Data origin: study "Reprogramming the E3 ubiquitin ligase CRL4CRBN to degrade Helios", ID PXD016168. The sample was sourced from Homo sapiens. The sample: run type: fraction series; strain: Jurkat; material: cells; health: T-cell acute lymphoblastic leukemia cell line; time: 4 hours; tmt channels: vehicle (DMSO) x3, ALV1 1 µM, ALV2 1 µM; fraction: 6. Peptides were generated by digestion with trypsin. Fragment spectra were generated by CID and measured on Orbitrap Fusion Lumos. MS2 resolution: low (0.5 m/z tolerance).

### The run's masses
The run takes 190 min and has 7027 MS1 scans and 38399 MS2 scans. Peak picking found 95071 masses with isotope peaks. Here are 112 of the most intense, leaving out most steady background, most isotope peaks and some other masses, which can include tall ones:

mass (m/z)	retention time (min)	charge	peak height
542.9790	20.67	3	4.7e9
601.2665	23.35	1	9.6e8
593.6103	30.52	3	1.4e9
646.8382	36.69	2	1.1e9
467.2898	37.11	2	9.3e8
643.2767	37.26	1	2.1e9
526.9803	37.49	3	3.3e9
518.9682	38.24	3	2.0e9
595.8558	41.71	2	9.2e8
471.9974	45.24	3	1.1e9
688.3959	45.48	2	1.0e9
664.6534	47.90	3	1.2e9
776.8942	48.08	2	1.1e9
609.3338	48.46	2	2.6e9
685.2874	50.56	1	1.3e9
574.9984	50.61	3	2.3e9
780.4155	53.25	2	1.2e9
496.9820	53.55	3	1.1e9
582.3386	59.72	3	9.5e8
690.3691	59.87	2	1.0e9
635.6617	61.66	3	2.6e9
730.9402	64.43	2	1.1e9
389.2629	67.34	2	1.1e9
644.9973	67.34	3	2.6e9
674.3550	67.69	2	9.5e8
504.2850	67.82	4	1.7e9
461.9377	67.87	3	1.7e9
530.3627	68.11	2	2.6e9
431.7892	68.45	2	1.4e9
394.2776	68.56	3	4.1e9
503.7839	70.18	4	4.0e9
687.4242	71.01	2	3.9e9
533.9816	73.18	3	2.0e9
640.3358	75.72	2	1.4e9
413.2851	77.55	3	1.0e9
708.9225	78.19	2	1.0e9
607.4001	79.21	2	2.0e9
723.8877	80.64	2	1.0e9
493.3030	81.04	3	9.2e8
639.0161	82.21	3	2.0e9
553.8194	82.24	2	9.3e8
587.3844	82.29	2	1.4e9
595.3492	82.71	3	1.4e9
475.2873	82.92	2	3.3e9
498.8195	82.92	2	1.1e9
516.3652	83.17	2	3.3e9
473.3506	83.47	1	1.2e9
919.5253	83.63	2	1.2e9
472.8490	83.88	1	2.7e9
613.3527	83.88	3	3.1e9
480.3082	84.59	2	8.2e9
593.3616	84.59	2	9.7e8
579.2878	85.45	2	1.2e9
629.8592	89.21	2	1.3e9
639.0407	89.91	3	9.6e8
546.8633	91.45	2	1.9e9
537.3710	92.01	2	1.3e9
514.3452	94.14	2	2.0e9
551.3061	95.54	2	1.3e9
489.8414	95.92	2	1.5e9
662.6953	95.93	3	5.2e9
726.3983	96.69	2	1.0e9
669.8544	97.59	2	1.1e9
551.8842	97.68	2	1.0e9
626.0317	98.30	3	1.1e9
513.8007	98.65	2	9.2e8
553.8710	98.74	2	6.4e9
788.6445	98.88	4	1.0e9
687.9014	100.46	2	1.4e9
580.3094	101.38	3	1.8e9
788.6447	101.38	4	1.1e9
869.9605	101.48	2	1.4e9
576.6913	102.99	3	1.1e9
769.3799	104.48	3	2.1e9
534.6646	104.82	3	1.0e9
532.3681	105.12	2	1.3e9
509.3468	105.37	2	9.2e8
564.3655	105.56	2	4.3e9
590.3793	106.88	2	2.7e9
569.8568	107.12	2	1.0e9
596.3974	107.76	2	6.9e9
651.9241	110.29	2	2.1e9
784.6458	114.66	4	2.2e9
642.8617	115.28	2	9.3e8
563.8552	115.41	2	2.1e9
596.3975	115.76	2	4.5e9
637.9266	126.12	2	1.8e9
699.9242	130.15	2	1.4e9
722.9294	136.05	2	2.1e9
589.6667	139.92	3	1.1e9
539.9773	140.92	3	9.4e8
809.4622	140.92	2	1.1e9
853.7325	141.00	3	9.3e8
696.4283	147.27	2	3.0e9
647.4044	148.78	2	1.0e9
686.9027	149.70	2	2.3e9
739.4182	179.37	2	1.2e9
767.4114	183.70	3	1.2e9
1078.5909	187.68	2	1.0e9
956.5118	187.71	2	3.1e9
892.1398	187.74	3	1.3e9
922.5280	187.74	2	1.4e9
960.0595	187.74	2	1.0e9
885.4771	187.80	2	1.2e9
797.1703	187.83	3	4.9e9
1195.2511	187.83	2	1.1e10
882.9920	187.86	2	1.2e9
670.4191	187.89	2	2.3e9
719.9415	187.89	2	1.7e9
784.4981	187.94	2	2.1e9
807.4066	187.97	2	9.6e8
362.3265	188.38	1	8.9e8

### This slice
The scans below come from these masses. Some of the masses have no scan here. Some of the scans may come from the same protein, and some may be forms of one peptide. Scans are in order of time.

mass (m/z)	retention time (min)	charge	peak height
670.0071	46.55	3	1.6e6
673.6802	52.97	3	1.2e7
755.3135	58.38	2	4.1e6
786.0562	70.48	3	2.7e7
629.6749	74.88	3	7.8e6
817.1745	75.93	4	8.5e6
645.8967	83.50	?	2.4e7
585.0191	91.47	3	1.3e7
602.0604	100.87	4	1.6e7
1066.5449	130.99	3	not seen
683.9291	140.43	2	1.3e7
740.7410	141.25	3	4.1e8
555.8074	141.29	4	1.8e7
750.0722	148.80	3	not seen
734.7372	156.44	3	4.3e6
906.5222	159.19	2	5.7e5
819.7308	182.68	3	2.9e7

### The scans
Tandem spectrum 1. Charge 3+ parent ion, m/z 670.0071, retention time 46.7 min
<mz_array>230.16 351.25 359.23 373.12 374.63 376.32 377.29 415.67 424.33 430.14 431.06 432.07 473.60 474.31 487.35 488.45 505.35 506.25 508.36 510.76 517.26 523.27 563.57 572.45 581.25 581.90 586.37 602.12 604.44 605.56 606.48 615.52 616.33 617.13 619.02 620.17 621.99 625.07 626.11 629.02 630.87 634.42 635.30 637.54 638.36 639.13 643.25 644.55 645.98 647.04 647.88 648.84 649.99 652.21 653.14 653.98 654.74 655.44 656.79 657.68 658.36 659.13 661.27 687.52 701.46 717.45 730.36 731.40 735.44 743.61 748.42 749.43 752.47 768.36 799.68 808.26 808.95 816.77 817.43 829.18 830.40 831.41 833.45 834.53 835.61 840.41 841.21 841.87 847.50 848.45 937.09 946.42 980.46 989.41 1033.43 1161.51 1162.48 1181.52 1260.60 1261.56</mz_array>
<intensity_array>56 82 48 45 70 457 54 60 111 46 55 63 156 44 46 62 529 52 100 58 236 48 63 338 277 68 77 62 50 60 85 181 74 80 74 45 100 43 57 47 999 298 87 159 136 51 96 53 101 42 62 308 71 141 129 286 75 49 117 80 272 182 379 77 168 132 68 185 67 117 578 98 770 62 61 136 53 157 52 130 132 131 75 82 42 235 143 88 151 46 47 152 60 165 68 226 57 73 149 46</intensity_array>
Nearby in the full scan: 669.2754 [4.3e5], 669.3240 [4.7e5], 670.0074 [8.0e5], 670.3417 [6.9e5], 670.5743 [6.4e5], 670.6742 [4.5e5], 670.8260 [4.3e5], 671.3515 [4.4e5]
Identified fragments:
* 376.32 = y1
* 377.29 = y1 M+1
* 424.33 = y5^2
* 487.35 = y2-18
* 505.35 = y2
* 506.25 = y2 M+1
* 508.36 = b7-18^2
* 517.26 = b7^2
* 572.45 = b8-18^2
* 581.25 = b8^2
* 586.37 = b3
* 621.99 = b9-18^2
* 630.87 = b9^2
* 634.42 = y3
* 635.30 = y3 M+1
* 717.45 = b4
* 731.40 = y4-17
* 743.61 = b11-18^2
* 748.42 = y4
* 749.43 = y4 M+1
* 752.47 = b11^2
* 816.77 = b12^2
* 833.45 = y12^2
* 847.50 = y5
* 848.45 = y5 M+1
* 946.42 = b6
* 1033.43 = b7
* 1161.51 = b8
* 1162.48 = b8 M+1
* 1260.60 = b9
* 1261.56 = b9 M+1
Best candidate: [+229.1629]-LNEMNDSQVNEEK[+229.1629] (confidence 0.99)

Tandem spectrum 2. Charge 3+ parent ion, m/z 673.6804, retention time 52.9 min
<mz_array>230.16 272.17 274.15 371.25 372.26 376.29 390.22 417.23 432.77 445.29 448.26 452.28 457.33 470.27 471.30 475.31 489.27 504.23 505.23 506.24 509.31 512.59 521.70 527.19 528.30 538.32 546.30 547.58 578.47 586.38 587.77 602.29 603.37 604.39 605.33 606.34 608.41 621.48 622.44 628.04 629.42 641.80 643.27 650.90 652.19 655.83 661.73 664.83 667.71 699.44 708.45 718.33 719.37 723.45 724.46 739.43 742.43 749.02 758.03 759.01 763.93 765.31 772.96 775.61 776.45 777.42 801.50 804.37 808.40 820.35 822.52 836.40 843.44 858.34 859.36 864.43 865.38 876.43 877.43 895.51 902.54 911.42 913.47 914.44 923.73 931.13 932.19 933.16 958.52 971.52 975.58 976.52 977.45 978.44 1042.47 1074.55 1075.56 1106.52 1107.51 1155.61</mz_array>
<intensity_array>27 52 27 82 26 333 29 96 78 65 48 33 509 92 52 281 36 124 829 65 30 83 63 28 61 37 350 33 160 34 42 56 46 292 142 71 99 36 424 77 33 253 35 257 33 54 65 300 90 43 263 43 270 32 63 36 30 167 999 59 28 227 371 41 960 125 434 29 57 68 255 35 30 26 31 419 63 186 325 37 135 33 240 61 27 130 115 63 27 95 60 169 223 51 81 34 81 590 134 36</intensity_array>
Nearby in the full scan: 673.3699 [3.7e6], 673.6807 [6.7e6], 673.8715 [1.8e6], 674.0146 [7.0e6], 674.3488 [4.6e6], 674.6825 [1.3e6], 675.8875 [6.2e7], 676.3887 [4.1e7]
Identified fragments:
* 376.29 = y1
* 390.22 = b1
* 457.33 = y6^2 or y2-18
* 475.31 = y2
* 489.27 = b6^2
* 505.23 = b2
* 506.24 = b2 M+1
* 578.47 = y8^2
* 586.38 = y3-18
* 602.29 = b3
* 604.39 = y3
* 605.33 = y3 M+1
* 622.44 = b8^2
* 641.80 = b9-18^2
* 650.90 = b9^2
* 667.71 = parent-18^3
* 708.45 = b10^2
* 719.37 = y4
* 749.02 = y11-18^2
* 758.03 = y11^2
* 765.31 = b4
* 772.96 = b11^2
* 776.45 = y5
* 777.42 = y5 M+1
* 822.52 = b12^2
* 864.43 = b5
* 865.38 = b5 M+1
* 895.51 = y6-18
* 913.47 = y6
* 914.44 = y6 M+1
* 977.45 = b6
* 978.44 = b6 M+1
* 1042.47 = y7
* 1106.52 = b7
* 1107.51 = b7 M+1
* 1155.61 = y8
Best candidate: [+229.1629]-C[+57.0215]DPYVLEHGDEVK[+229.1629] (confidence 0.99)

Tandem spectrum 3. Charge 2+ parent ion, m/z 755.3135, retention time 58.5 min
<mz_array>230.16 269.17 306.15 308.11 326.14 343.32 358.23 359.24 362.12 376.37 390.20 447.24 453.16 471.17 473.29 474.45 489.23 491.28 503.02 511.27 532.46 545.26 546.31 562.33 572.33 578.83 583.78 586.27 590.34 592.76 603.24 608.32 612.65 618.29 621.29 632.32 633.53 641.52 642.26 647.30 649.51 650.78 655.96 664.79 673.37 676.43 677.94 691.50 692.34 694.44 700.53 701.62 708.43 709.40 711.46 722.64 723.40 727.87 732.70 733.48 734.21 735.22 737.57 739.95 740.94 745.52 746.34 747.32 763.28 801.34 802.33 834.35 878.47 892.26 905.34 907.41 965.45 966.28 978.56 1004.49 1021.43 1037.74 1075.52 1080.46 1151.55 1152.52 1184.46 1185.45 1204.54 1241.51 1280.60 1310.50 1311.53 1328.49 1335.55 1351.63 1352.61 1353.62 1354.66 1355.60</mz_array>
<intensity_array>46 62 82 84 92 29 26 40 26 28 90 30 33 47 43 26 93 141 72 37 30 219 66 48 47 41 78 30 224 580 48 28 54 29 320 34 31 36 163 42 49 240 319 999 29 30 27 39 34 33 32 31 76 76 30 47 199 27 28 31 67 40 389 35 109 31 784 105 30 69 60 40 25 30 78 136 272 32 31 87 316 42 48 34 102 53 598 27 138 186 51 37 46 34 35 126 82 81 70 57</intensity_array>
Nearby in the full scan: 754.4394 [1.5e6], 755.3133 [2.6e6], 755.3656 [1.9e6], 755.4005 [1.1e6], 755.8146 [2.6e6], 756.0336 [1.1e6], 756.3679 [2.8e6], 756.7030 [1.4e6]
Identified fragments:
* 269.17 = y2
* 308.11 = y3-18
* 326.14 = y3
* 343.32 = b1
* 471.17 = y4-18
* 489.23 = y4
* 586.27 = y5-17
* 590.34 = a3
* 603.24 = y5
* 618.29 = b3
* 746.34 = parent-18^2
* 747.32 = b4
* 763.28 = y6
* 892.26 = y7
* 907.41 = b5
* 1004.49 = b6-17
* 1021.43 = b6
* 1184.46 = b7
* 1185.45 = b7 M+1
* 1241.51 = b8
* 1310.50 = b9-18
* 1311.53 = b9-17
* 1328.49 = b9
Best candidate: [+229.1629]-IC[+57.0215]DEC[+57.0215]NYGSY (confidence 0.99)

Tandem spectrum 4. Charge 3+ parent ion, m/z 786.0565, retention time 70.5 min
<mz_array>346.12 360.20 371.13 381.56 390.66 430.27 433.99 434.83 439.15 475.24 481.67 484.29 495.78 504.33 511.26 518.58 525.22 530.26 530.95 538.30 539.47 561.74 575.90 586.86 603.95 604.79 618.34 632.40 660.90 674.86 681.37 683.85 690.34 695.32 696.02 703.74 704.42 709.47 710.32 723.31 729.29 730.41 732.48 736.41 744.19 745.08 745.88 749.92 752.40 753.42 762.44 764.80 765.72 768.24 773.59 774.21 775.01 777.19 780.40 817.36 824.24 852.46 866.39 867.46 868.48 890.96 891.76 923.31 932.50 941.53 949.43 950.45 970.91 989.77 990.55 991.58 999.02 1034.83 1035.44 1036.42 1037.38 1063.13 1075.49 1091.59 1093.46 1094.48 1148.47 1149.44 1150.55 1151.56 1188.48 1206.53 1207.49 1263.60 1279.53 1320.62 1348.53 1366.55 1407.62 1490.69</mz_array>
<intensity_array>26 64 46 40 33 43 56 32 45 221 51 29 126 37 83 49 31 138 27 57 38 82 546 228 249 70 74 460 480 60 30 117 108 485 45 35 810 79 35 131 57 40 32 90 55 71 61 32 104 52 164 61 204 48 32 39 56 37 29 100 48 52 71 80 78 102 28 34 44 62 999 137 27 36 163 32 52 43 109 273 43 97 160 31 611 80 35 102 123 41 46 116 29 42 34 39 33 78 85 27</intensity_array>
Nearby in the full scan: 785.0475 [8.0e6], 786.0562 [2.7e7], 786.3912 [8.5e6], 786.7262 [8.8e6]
Identified fragments:
* 360.20 = y3
* 475.24 = y4
* 495.78 = b8^2
* 511.26 = b3
* 575.90 = b9^2
* 603.95 = y11^2
* 632.40 = b10^2
* 660.90 = b11^2
* 683.85 = y12^2
* 695.32 = b12-18^2
* 704.42 = b12^2
* 709.47 = b5
* 710.32 = b5 M+1
* 723.31 = y6
* 752.40 = a6
* 762.44 = b6-18
* 780.40 = b6
* 817.36 = b14^2
* 852.46 = y7
* 890.96 = b15^2
* 941.53 = b16^2
* 949.43 = y8
* 950.45 = y8 M+1
* 990.55 = b8
* 991.58 = b8 M+1
* 999.02 = b17^2
* 1036.42 = y9
* 1037.38 = y9 M+1
* 1063.13 = b18^2
* 1075.49 = y10-18
* 1091.59 = b19^2
* 1093.46 = y10
* 1094.48 = y10 M+1
* 1150.55 = b9
* 1151.56 = b9 M+1
* 1188.48 = y11-18
* 1206.53 = y11
* 1207.49 = y11 M+1
* 1263.60 = b10
* 1320.62 = b11
* 1348.53 = y12-18
* 1366.55 = y12
* 1407.62 = b12
Best candidate: [+229.1629]-HGSPTAPIC[+57.0215]LGSPEFTDQGR (confidence 0.99)

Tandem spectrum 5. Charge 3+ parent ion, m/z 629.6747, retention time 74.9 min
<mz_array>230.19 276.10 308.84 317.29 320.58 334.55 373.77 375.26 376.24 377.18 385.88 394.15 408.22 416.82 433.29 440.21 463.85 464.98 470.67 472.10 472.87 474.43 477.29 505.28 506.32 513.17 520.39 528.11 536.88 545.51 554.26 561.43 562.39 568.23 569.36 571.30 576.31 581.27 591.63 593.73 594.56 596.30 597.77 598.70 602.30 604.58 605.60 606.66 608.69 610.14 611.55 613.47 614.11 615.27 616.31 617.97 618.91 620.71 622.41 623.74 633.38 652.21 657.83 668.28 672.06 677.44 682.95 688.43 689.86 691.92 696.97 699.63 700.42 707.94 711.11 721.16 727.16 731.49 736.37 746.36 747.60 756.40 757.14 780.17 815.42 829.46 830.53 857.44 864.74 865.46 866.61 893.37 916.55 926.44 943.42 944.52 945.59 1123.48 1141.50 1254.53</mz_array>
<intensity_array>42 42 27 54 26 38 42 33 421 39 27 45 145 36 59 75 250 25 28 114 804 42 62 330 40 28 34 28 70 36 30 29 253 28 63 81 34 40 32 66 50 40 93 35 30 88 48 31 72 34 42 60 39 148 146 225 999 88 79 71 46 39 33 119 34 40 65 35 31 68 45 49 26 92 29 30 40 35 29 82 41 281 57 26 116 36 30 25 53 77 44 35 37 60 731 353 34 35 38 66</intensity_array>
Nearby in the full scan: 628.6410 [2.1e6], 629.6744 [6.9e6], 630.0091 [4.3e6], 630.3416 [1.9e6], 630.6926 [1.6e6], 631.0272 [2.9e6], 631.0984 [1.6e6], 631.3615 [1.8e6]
Identified fragments:
* 376.24 = y1
* 408.22 = b4^2
* 463.85 = y6-18^2 or b5-17^2
* 472.10 = b5^2
* 472.87 = y6^2
* 477.29 = a2
* 505.28 = y2 or b2
* 536.88 = y7^2
* 562.39 = b7-18^2
* 571.30 = b7^2
* 615.27 = y3-18
* 618.91 = b8-18^2
* 633.38 = y3
* 668.28 = b3
* 746.36 = y4
* 756.40 = b10^2 or y10^2
* 815.42 = b4
* 943.42 = b5
* 1141.50 = b7
* 1254.53 = b8
Best candidate: [+229.1629]-M[+15.9949]QYFQPTIQEK[+229.1629] (confidence 0.99)

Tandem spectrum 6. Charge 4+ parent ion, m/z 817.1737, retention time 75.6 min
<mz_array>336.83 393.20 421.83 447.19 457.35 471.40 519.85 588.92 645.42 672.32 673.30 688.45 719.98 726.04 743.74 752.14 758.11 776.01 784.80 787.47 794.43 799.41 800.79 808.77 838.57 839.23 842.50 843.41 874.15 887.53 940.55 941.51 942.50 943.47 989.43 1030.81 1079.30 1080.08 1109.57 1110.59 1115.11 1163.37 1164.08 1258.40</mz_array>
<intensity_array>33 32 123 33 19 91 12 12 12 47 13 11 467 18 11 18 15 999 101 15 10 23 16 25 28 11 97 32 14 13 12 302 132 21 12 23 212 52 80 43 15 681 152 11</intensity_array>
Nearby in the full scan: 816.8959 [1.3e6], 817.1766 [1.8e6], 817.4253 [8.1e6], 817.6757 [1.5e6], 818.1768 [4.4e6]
Identified fragments:
* 336.83 = b4^2
* 393.20 = b5^2
* 421.83 = b6^2
* 447.19 = b2
* 471.40 = b7^2
* 672.32 = b4
* 673.30 = b4 M+1
* 719.98 = y21^3
* 776.01 = y23^3
* 808.77 = y24^3
* 838.57 = y16^2
* 842.50 = b6
* 843.41 = b6 M+1
* 941.51 = b7
* 942.50 = b7 M+1
* 1030.81 = y20^2
* 1079.30 = y21^2
* 1109.57 = b9
* 1163.37 = y23^2
Best candidate: [+229.1629]-GC[+57.0215]PQLGVPAPPSEAPQPPEAHLPHSAAPAR (confidence 0.90)

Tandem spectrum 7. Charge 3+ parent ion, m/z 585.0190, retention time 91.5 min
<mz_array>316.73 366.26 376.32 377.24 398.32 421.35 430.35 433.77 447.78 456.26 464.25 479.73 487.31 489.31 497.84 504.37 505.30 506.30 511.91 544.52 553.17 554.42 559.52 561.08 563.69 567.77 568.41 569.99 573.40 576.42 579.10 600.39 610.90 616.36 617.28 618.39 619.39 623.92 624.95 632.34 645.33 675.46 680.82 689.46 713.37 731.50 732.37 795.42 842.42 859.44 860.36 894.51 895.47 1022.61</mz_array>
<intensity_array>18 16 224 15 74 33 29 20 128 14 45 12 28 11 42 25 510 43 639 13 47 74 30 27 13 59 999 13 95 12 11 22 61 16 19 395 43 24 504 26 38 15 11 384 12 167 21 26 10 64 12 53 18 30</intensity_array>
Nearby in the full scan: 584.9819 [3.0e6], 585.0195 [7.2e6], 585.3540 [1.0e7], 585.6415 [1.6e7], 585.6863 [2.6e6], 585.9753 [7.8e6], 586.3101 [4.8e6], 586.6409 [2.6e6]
Identified fragments:
* 376.32 = y1
* 377.24 = y1 M+1
* 398.32 = b5^2
* 421.35 = y5-18^2
* 430.35 = y5^2
* 447.78 = b6^2
* 464.25 = b2
* 487.31 = y2-18
* 505.30 = y2
* 506.30 = y2 M+1
* 511.91 = b7^2
* 568.41 = b8^2
* 600.39 = y3-18
* 618.39 = y3
* 619.39 = y3 M+1
* 624.95 = b9^2
* 632.34 = b4
* 645.33 = y9^2
* 689.46 = b10^2
* 731.50 = y4
* 732.37 = y4 M+1
* 795.42 = b5
* 859.44 = y5
* 860.36 = y5 M+1
* 894.51 = b6
* 895.47 = b6 M+1
* 1022.61 = b7
Best candidate: [+229.1629]-PHPAYVQLLEK[+229.1629] (confidence 0.99)

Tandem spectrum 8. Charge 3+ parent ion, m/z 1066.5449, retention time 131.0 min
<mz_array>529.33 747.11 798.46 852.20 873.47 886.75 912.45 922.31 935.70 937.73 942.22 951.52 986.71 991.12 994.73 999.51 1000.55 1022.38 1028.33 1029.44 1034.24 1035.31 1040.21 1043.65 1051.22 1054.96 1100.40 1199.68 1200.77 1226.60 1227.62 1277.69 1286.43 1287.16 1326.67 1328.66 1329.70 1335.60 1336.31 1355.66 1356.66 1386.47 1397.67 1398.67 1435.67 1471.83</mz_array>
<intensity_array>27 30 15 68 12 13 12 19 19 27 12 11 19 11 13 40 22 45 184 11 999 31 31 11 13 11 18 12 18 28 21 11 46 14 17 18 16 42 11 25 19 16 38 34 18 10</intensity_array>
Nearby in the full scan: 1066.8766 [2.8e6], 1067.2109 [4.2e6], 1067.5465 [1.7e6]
Identified fragments:
* 529.33 = b3
* 747.11 = y11^2
* 937.73 = b16-98^2
* 999.51 = y7
* 1000.55 = y7 M+1
* 1034.24 = parent-98^3
* 1226.60 = y9
* 1227.62 = y9 M+1
* 1355.66 = y10
* 1356.66 = y10 M+1
* 1397.67 = b12-98
* 1398.67 = b12-98 M+1
Best candidate: [+229.1629]-VTVPTSGNTIES[+79.9663]PLHENISNSTSFK[+229.1629] (confidence 0.98)

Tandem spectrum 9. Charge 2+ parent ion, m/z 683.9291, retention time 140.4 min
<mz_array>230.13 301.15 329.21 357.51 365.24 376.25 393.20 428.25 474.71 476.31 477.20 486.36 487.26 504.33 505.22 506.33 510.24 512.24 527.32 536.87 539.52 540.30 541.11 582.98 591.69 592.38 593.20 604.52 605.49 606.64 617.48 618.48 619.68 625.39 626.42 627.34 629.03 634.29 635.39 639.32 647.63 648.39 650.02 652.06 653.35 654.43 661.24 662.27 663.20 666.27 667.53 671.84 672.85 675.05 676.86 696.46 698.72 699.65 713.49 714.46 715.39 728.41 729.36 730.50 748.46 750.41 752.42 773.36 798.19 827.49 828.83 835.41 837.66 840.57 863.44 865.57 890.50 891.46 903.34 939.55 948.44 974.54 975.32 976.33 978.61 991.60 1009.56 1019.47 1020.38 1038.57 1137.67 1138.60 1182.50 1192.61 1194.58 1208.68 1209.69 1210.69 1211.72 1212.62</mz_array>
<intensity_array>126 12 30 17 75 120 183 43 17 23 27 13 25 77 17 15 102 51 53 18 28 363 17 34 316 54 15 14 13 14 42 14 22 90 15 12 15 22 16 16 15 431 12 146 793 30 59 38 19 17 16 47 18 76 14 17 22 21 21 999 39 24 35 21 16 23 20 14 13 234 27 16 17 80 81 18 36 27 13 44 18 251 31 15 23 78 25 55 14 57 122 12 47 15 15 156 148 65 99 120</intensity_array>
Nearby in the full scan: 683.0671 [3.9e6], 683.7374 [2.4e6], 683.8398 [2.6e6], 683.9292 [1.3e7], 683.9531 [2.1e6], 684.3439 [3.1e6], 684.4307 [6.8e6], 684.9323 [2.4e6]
Identified fragments:
* 365.24 = a1
* 376.25 = y1
* 393.20 = b1
* 487.26 = y2-17
* 504.33 = y2
* 505.22 = y2 M+1
* 512.24 = a2
* 540.30 = b2
* 541.11 = b2 M+1
* 617.48 = y3
* 618.48 = y3 M+1
* 625.39 = a3
* 653.35 = b3
* 654.43 = b3 M+1
* 675.05 = parent-18^2
* 714.46 = y4
* 715.39 = y4 M+1
* 750.41 = b4
* 827.49 = y5
* 863.44 = b5
* 974.54 = y6 or b6-17
* 991.60 = b6
Best candidate: [+229.1629]-YFLPLQK[+229.1629] (confidence 0.99)

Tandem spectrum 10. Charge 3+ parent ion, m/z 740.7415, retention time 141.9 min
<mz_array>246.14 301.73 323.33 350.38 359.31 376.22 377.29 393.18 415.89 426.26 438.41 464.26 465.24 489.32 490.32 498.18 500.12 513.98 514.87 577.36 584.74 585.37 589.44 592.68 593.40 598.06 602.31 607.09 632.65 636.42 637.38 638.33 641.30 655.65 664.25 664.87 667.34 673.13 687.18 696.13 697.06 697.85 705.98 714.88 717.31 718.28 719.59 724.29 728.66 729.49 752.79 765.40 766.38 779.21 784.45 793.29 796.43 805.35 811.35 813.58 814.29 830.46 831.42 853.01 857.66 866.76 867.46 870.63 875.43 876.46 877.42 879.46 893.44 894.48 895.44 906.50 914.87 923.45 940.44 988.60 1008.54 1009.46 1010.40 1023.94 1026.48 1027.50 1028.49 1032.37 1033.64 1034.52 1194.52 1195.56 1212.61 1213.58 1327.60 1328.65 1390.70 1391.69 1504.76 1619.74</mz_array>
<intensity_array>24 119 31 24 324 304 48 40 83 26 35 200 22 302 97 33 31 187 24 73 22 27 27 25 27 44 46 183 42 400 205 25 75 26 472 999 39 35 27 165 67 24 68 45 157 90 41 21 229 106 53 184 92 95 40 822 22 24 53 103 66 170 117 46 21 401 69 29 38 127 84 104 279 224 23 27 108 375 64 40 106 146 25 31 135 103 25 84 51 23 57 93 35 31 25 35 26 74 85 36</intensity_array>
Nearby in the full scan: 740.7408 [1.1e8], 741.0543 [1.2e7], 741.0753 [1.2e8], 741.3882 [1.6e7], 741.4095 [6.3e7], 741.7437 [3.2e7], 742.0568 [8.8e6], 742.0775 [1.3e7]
Identified fragments:
* 301.73 = b3^2
* 359.31 = b4^2
* 376.22 = y1
* 377.29 = y1 M+1
* 415.89 = b5^2
* 464.26 = b6^2
* 489.32 = y2
* 490.32 = y2 M+1
* 513.98 = b7^2
* 602.31 = b3
* 607.09 = b8^2
* 636.42 = y3
* 637.38 = y3 M+1
* 664.25 = b9^2
* 696.13 = y9^2
* 717.31 = b4
* 718.28 = b4 M+1
* 728.66 = b10^2
* 765.40 = y4
* 766.38 = y4 M+1
* 793.29 = b11^2
* 830.46 = b5
* 831.42 = b5 M+1
* 866.76 = b12^2
* 867.46 = y12^2
* 875.43 = y5-18
* 876.46 = y5-17
* 877.42 = y5-17 M+1
* 893.44 = y5
* 923.45 = b13^2
* 1008.54 = y6
* 1009.46 = b7-17
* 1010.40 = b7-17 M+1
* 1026.48 = b7
* 1027.50 = b7 M+1
* 1195.56 = b8-17
* 1212.61 = b8
* 1213.58 = b8 M+1
* 1327.60 = b9
* 1390.70 = y9
Best candidate: [+229.1629]-RTDDIPVWDQEFLK[+229.1629] (confidence 0.99)

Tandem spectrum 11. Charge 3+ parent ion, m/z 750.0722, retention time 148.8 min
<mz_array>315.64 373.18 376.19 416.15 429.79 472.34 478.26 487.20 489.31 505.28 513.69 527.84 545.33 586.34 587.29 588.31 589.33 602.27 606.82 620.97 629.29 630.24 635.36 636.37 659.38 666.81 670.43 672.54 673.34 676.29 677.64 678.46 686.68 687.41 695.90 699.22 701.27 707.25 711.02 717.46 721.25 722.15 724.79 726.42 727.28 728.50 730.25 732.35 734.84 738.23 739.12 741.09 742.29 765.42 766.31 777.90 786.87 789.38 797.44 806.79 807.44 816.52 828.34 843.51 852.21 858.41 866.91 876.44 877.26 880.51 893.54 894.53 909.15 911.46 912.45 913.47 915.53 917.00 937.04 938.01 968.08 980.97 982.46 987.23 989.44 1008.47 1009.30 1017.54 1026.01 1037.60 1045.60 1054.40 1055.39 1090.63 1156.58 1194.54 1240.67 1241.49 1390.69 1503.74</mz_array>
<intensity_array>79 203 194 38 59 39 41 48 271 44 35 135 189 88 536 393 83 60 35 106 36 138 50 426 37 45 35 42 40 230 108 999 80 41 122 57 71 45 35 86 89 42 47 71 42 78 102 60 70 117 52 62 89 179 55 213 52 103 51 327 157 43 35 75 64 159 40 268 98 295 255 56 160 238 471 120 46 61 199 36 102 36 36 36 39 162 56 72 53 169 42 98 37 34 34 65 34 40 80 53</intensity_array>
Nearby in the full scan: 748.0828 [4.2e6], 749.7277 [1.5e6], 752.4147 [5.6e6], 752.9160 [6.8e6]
Compared with scan 10, this peptide measures about 27.99 Da heavier. Recurring here: that scan's y1, y2, y3, y4, y5, y6, y9 and y9^2. Moved by the same mass, divided by the ion's charge: scan 10's b3 to 630.24, b3^2 to 315.64, b4^2 to 373.18, b5 to 858.41, b6^2 to 478.26.
Identified fragments:
* 315.64 = b3^2
* 373.18 = b4^2
* 376.19 = y1
* 478.26 = b6^2
* 487.20 = a2
* 489.31 = y2
* 527.84 = b7^2
* 602.27 = a3
* 620.97 = b8^2
* 630.24 = b3
* 636.37 = y3
* 678.46 = b9^2
* 695.90 = y9^2
* 742.29 = b10^2
* 765.42 = y4
* 766.31 = y4 M+1
* 806.79 = b11^2
* 858.41 = b5
* 876.44 = y5-17
* 877.26 = y5-17 M+1
* 880.51 = b12^2
* 893.54 = y5
* 894.53 = y5 M+1
* 937.04 = b13^2
* 1008.47 = y6
* 1009.30 = y6 M+1
* 1054.40 = b7
* 1055.39 = b7 M+1
* 1194.54 = y7
* 1240.67 = b8
* 1390.69 = y9
* 1503.74 = y10
Best candidate: [+229.1629]-RT[+27.9949]DDIPVWDQEFLK[+229.1629] (confidence 0.85)

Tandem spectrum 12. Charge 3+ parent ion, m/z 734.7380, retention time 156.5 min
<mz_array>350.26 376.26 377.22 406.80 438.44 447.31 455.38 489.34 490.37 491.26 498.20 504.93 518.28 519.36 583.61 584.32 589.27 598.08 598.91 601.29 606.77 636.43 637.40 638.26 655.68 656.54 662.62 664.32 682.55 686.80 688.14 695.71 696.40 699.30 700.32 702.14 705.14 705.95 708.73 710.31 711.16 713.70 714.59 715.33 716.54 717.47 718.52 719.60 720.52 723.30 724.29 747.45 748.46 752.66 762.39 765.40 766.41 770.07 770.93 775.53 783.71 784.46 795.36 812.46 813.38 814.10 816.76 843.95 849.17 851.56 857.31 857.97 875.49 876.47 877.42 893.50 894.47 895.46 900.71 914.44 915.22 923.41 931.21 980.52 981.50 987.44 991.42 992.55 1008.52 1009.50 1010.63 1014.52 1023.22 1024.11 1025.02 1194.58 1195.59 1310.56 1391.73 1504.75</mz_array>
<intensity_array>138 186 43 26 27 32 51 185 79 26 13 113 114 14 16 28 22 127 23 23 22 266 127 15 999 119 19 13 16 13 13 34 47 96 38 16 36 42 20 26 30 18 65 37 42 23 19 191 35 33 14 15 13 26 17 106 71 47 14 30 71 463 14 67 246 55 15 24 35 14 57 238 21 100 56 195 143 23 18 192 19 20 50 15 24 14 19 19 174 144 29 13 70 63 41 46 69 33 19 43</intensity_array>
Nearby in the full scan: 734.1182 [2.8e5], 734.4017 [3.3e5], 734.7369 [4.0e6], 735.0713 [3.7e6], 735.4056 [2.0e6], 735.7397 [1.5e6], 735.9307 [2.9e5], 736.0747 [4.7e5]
Identified fragments:
* 350.26 = b4^2
* 376.26 = y1
* 377.22 = y1 M+1
* 406.80 = b5^2
* 447.31 = y5^2
* 489.34 = y2
* 490.37 = y2 M+1
* 504.93 = b7^2 or y6^2
* 584.32 = b3
* 598.08 = y7^2 or b8^2
* 636.43 = y3
* 637.40 = y3 M+1
* 655.68 = b9^2
* 699.30 = b4
* 700.32 = b4 M+1
* 719.60 = b10^2
* 765.40 = y4
* 812.46 = b5
* 857.31 = b12^2
* 875.49 = y5-18
* 876.47 = y5-17
* 877.42 = y5-17 M+1
* 893.50 = y5
* 894.47 = y5 M+1
* 914.44 = b13^2
* 1008.52 = y6 or b7
Best candidate: [+229.1629]-RTD[-18.0106]DIPVWDQEFLK[+229.1629] (confidence 0.35); or [+229.1629]-RTDD[-18.0106]IPVWDQEFLK[+229.1629] (confidence 0.30); or [+229.1629]-RT[-18.0106]DDIPVWDQEFLK[+229.1629] (confidence 0.25)
The doubt is over which residue is modified.

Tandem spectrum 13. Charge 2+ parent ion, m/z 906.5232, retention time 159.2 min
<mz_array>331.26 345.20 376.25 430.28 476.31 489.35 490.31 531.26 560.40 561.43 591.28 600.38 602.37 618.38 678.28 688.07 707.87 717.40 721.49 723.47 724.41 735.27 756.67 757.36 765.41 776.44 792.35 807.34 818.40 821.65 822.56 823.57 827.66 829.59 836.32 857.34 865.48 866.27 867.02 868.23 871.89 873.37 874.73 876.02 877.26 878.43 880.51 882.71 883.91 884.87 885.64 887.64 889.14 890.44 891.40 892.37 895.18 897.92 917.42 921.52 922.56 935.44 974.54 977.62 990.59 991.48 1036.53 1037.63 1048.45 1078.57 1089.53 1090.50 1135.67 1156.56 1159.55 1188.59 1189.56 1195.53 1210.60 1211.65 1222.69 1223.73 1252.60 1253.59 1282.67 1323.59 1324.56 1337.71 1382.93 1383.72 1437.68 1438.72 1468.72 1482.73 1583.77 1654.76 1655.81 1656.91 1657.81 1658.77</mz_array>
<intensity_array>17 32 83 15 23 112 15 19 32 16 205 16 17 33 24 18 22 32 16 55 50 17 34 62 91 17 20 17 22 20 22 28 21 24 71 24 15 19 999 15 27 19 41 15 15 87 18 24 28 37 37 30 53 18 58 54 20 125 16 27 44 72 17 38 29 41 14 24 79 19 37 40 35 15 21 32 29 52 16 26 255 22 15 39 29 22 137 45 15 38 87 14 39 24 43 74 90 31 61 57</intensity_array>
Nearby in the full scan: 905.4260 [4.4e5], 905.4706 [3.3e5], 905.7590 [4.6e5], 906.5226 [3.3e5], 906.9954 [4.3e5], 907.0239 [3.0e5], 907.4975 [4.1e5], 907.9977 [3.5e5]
Identified fragments: -
Best candidate: unassigned

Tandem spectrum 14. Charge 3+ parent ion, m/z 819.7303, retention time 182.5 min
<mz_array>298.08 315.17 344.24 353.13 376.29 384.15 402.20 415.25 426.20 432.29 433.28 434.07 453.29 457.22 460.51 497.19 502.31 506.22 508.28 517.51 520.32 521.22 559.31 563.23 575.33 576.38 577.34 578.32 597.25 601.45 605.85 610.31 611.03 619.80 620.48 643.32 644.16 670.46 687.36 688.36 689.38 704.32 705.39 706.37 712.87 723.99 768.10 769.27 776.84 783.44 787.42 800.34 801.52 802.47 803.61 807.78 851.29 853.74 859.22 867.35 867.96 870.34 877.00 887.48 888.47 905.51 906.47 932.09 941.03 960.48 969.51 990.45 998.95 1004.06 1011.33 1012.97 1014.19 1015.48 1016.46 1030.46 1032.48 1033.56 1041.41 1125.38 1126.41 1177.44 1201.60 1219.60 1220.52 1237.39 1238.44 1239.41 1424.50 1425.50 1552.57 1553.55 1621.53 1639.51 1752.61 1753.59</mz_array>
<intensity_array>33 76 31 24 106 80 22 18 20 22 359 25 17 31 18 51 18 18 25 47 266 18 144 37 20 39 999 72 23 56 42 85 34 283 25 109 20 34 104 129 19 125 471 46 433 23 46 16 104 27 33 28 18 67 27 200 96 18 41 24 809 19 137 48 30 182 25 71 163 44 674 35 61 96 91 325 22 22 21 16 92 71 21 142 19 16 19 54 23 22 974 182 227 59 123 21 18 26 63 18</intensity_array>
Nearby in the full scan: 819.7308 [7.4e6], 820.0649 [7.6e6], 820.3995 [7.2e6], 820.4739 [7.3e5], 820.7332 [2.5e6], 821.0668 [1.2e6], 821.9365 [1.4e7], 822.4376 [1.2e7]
Identified fragments:
* 376.29 = y1
* 432.29 = a2
* 433.28 = y2
* 508.28 = y8-18^2
* 517.51 = y8^2
* 520.32 = y3
* 521.22 = y3 M+1
* 559.31 = y4-18
* 575.33 = b3
* 577.34 = y4
* 578.32 = y4 M+1
* 601.45 = y9-18^2
* 610.31 = y9^2
* 619.80 = b8^2
* 687.36 = y5-18
* 688.36 = y5-17
* 689.38 = y5-17 M+1
* 704.32 = b4
* 705.39 = y5
* 706.37 = y5 M+1
* 712.87 = b9^2
* 723.99 = y11^2
* 776.84 = b10^2
* 851.29 = b5
* 867.96 = b12-18^2
* 877.00 = b12^2
* 887.48 = y7-18
* 905.51 = y7
* 906.47 = y7 M+1
* 932.09 = b13-18^2
* 941.03 = b13^2
* 960.48 = b14-18^2
* 969.51 = b14^2
* 990.45 = y15-18^2
* 1004.06 = b15-18^2
* 1011.33 = b6
* 1012.97 = b15^2
* 1032.48 = b16-18^2
* 1041.41 = b16^2
* 1125.38 = b7
* 1126.41 = b7 M+1
* 1219.60 = y9
* 1238.44 = b8
* 1239.41 = b8 M+1
* 1424.50 = b9
* 1425.50 = b9 M+1
* 1552.57 = b10
* 1553.55 = b10 M+1
* 1752.61 = b12
* 1753.59 = b12 M+1
Best candidate: [+229.1629]-DDDEFC[+57.0215]NIWQSLQGSGK[+229.1629] (confidence 0.99)

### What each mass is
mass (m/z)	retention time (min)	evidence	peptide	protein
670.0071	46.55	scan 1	[+229.1629]-LNEMNDSQVNEEK[+229.1629]	ZFYVE9
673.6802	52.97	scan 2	[+229.1629]-C[+57.0215]DPYVLEHGDEVK[+229.1629]	AGGF1
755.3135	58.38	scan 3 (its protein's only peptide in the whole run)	[+229.1629]-IC[+57.0215]DEC[+57.0215]NYGSY	PHF5A (rests on one peptide)
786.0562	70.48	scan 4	[+229.1629]-HGSPTAPIC[+57.0215]LGSPEFTDQGR	PLEKHA7
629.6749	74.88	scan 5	[+229.1629]-M[+15.9949]QYFQPTIQEK[+229.1629]	XRN1
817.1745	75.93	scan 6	[+229.1629]-GC[+57.0215]PQLGVPAPPSEAPQPPEAHLPHSAAPAR	POLRMT
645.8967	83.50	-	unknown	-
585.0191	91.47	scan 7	[+229.1629]-PHPAYVQLLEK[+229.1629]	POLRMT
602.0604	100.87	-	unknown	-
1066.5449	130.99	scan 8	[+229.1629]-VTVPTSGNTIES[+79.9663]PLHENISNSTSFK[+229.1629]	AGGF1
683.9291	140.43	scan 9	[+229.1629]-YFLPLQK[+229.1629]	DOP1B
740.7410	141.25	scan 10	[+229.1629]-RTDDIPVWDQEFLK[+229.1629]	SKP1
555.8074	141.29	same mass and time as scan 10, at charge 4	[+229.1629]-RTDDIPVWDQEFLK[+229.1629]	SKP1
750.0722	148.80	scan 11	[+229.1629]-RT[+27.9949]DDIPVWDQEFLK[+229.1629]	SKP1
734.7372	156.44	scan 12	[+229.1629]-RTD[-18.0106]DIPVWDQEFLK[+229.1629] (site uncertain)	SKP1
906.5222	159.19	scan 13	unknown	-
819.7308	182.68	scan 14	[+229.1629]-DDDEFC[+57.0215]NIWQSLQGSGK[+229.1629]	XRN1

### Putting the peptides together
- Scans 2 and 8: 2 peptides of Angiogenic factor with G patch and FHA domains 1 (AGGF1, Q8N302). These scans cover residues 333-357 and 494-506 of its 714 residues.
- Scans 5 and 14: 2 peptides of 5'-3' exoribonuclease 1 (XRN1, Q8IZH2). These scans cover residues 1229-1256 of its 1706 residues.
- Scans 6 and 7: 2 peptides of DNA-directed RNA polymerase, mitochondrial (POLRMT, O00411). These scans cover residues 623-633 and 725-754 of its 1230 residues.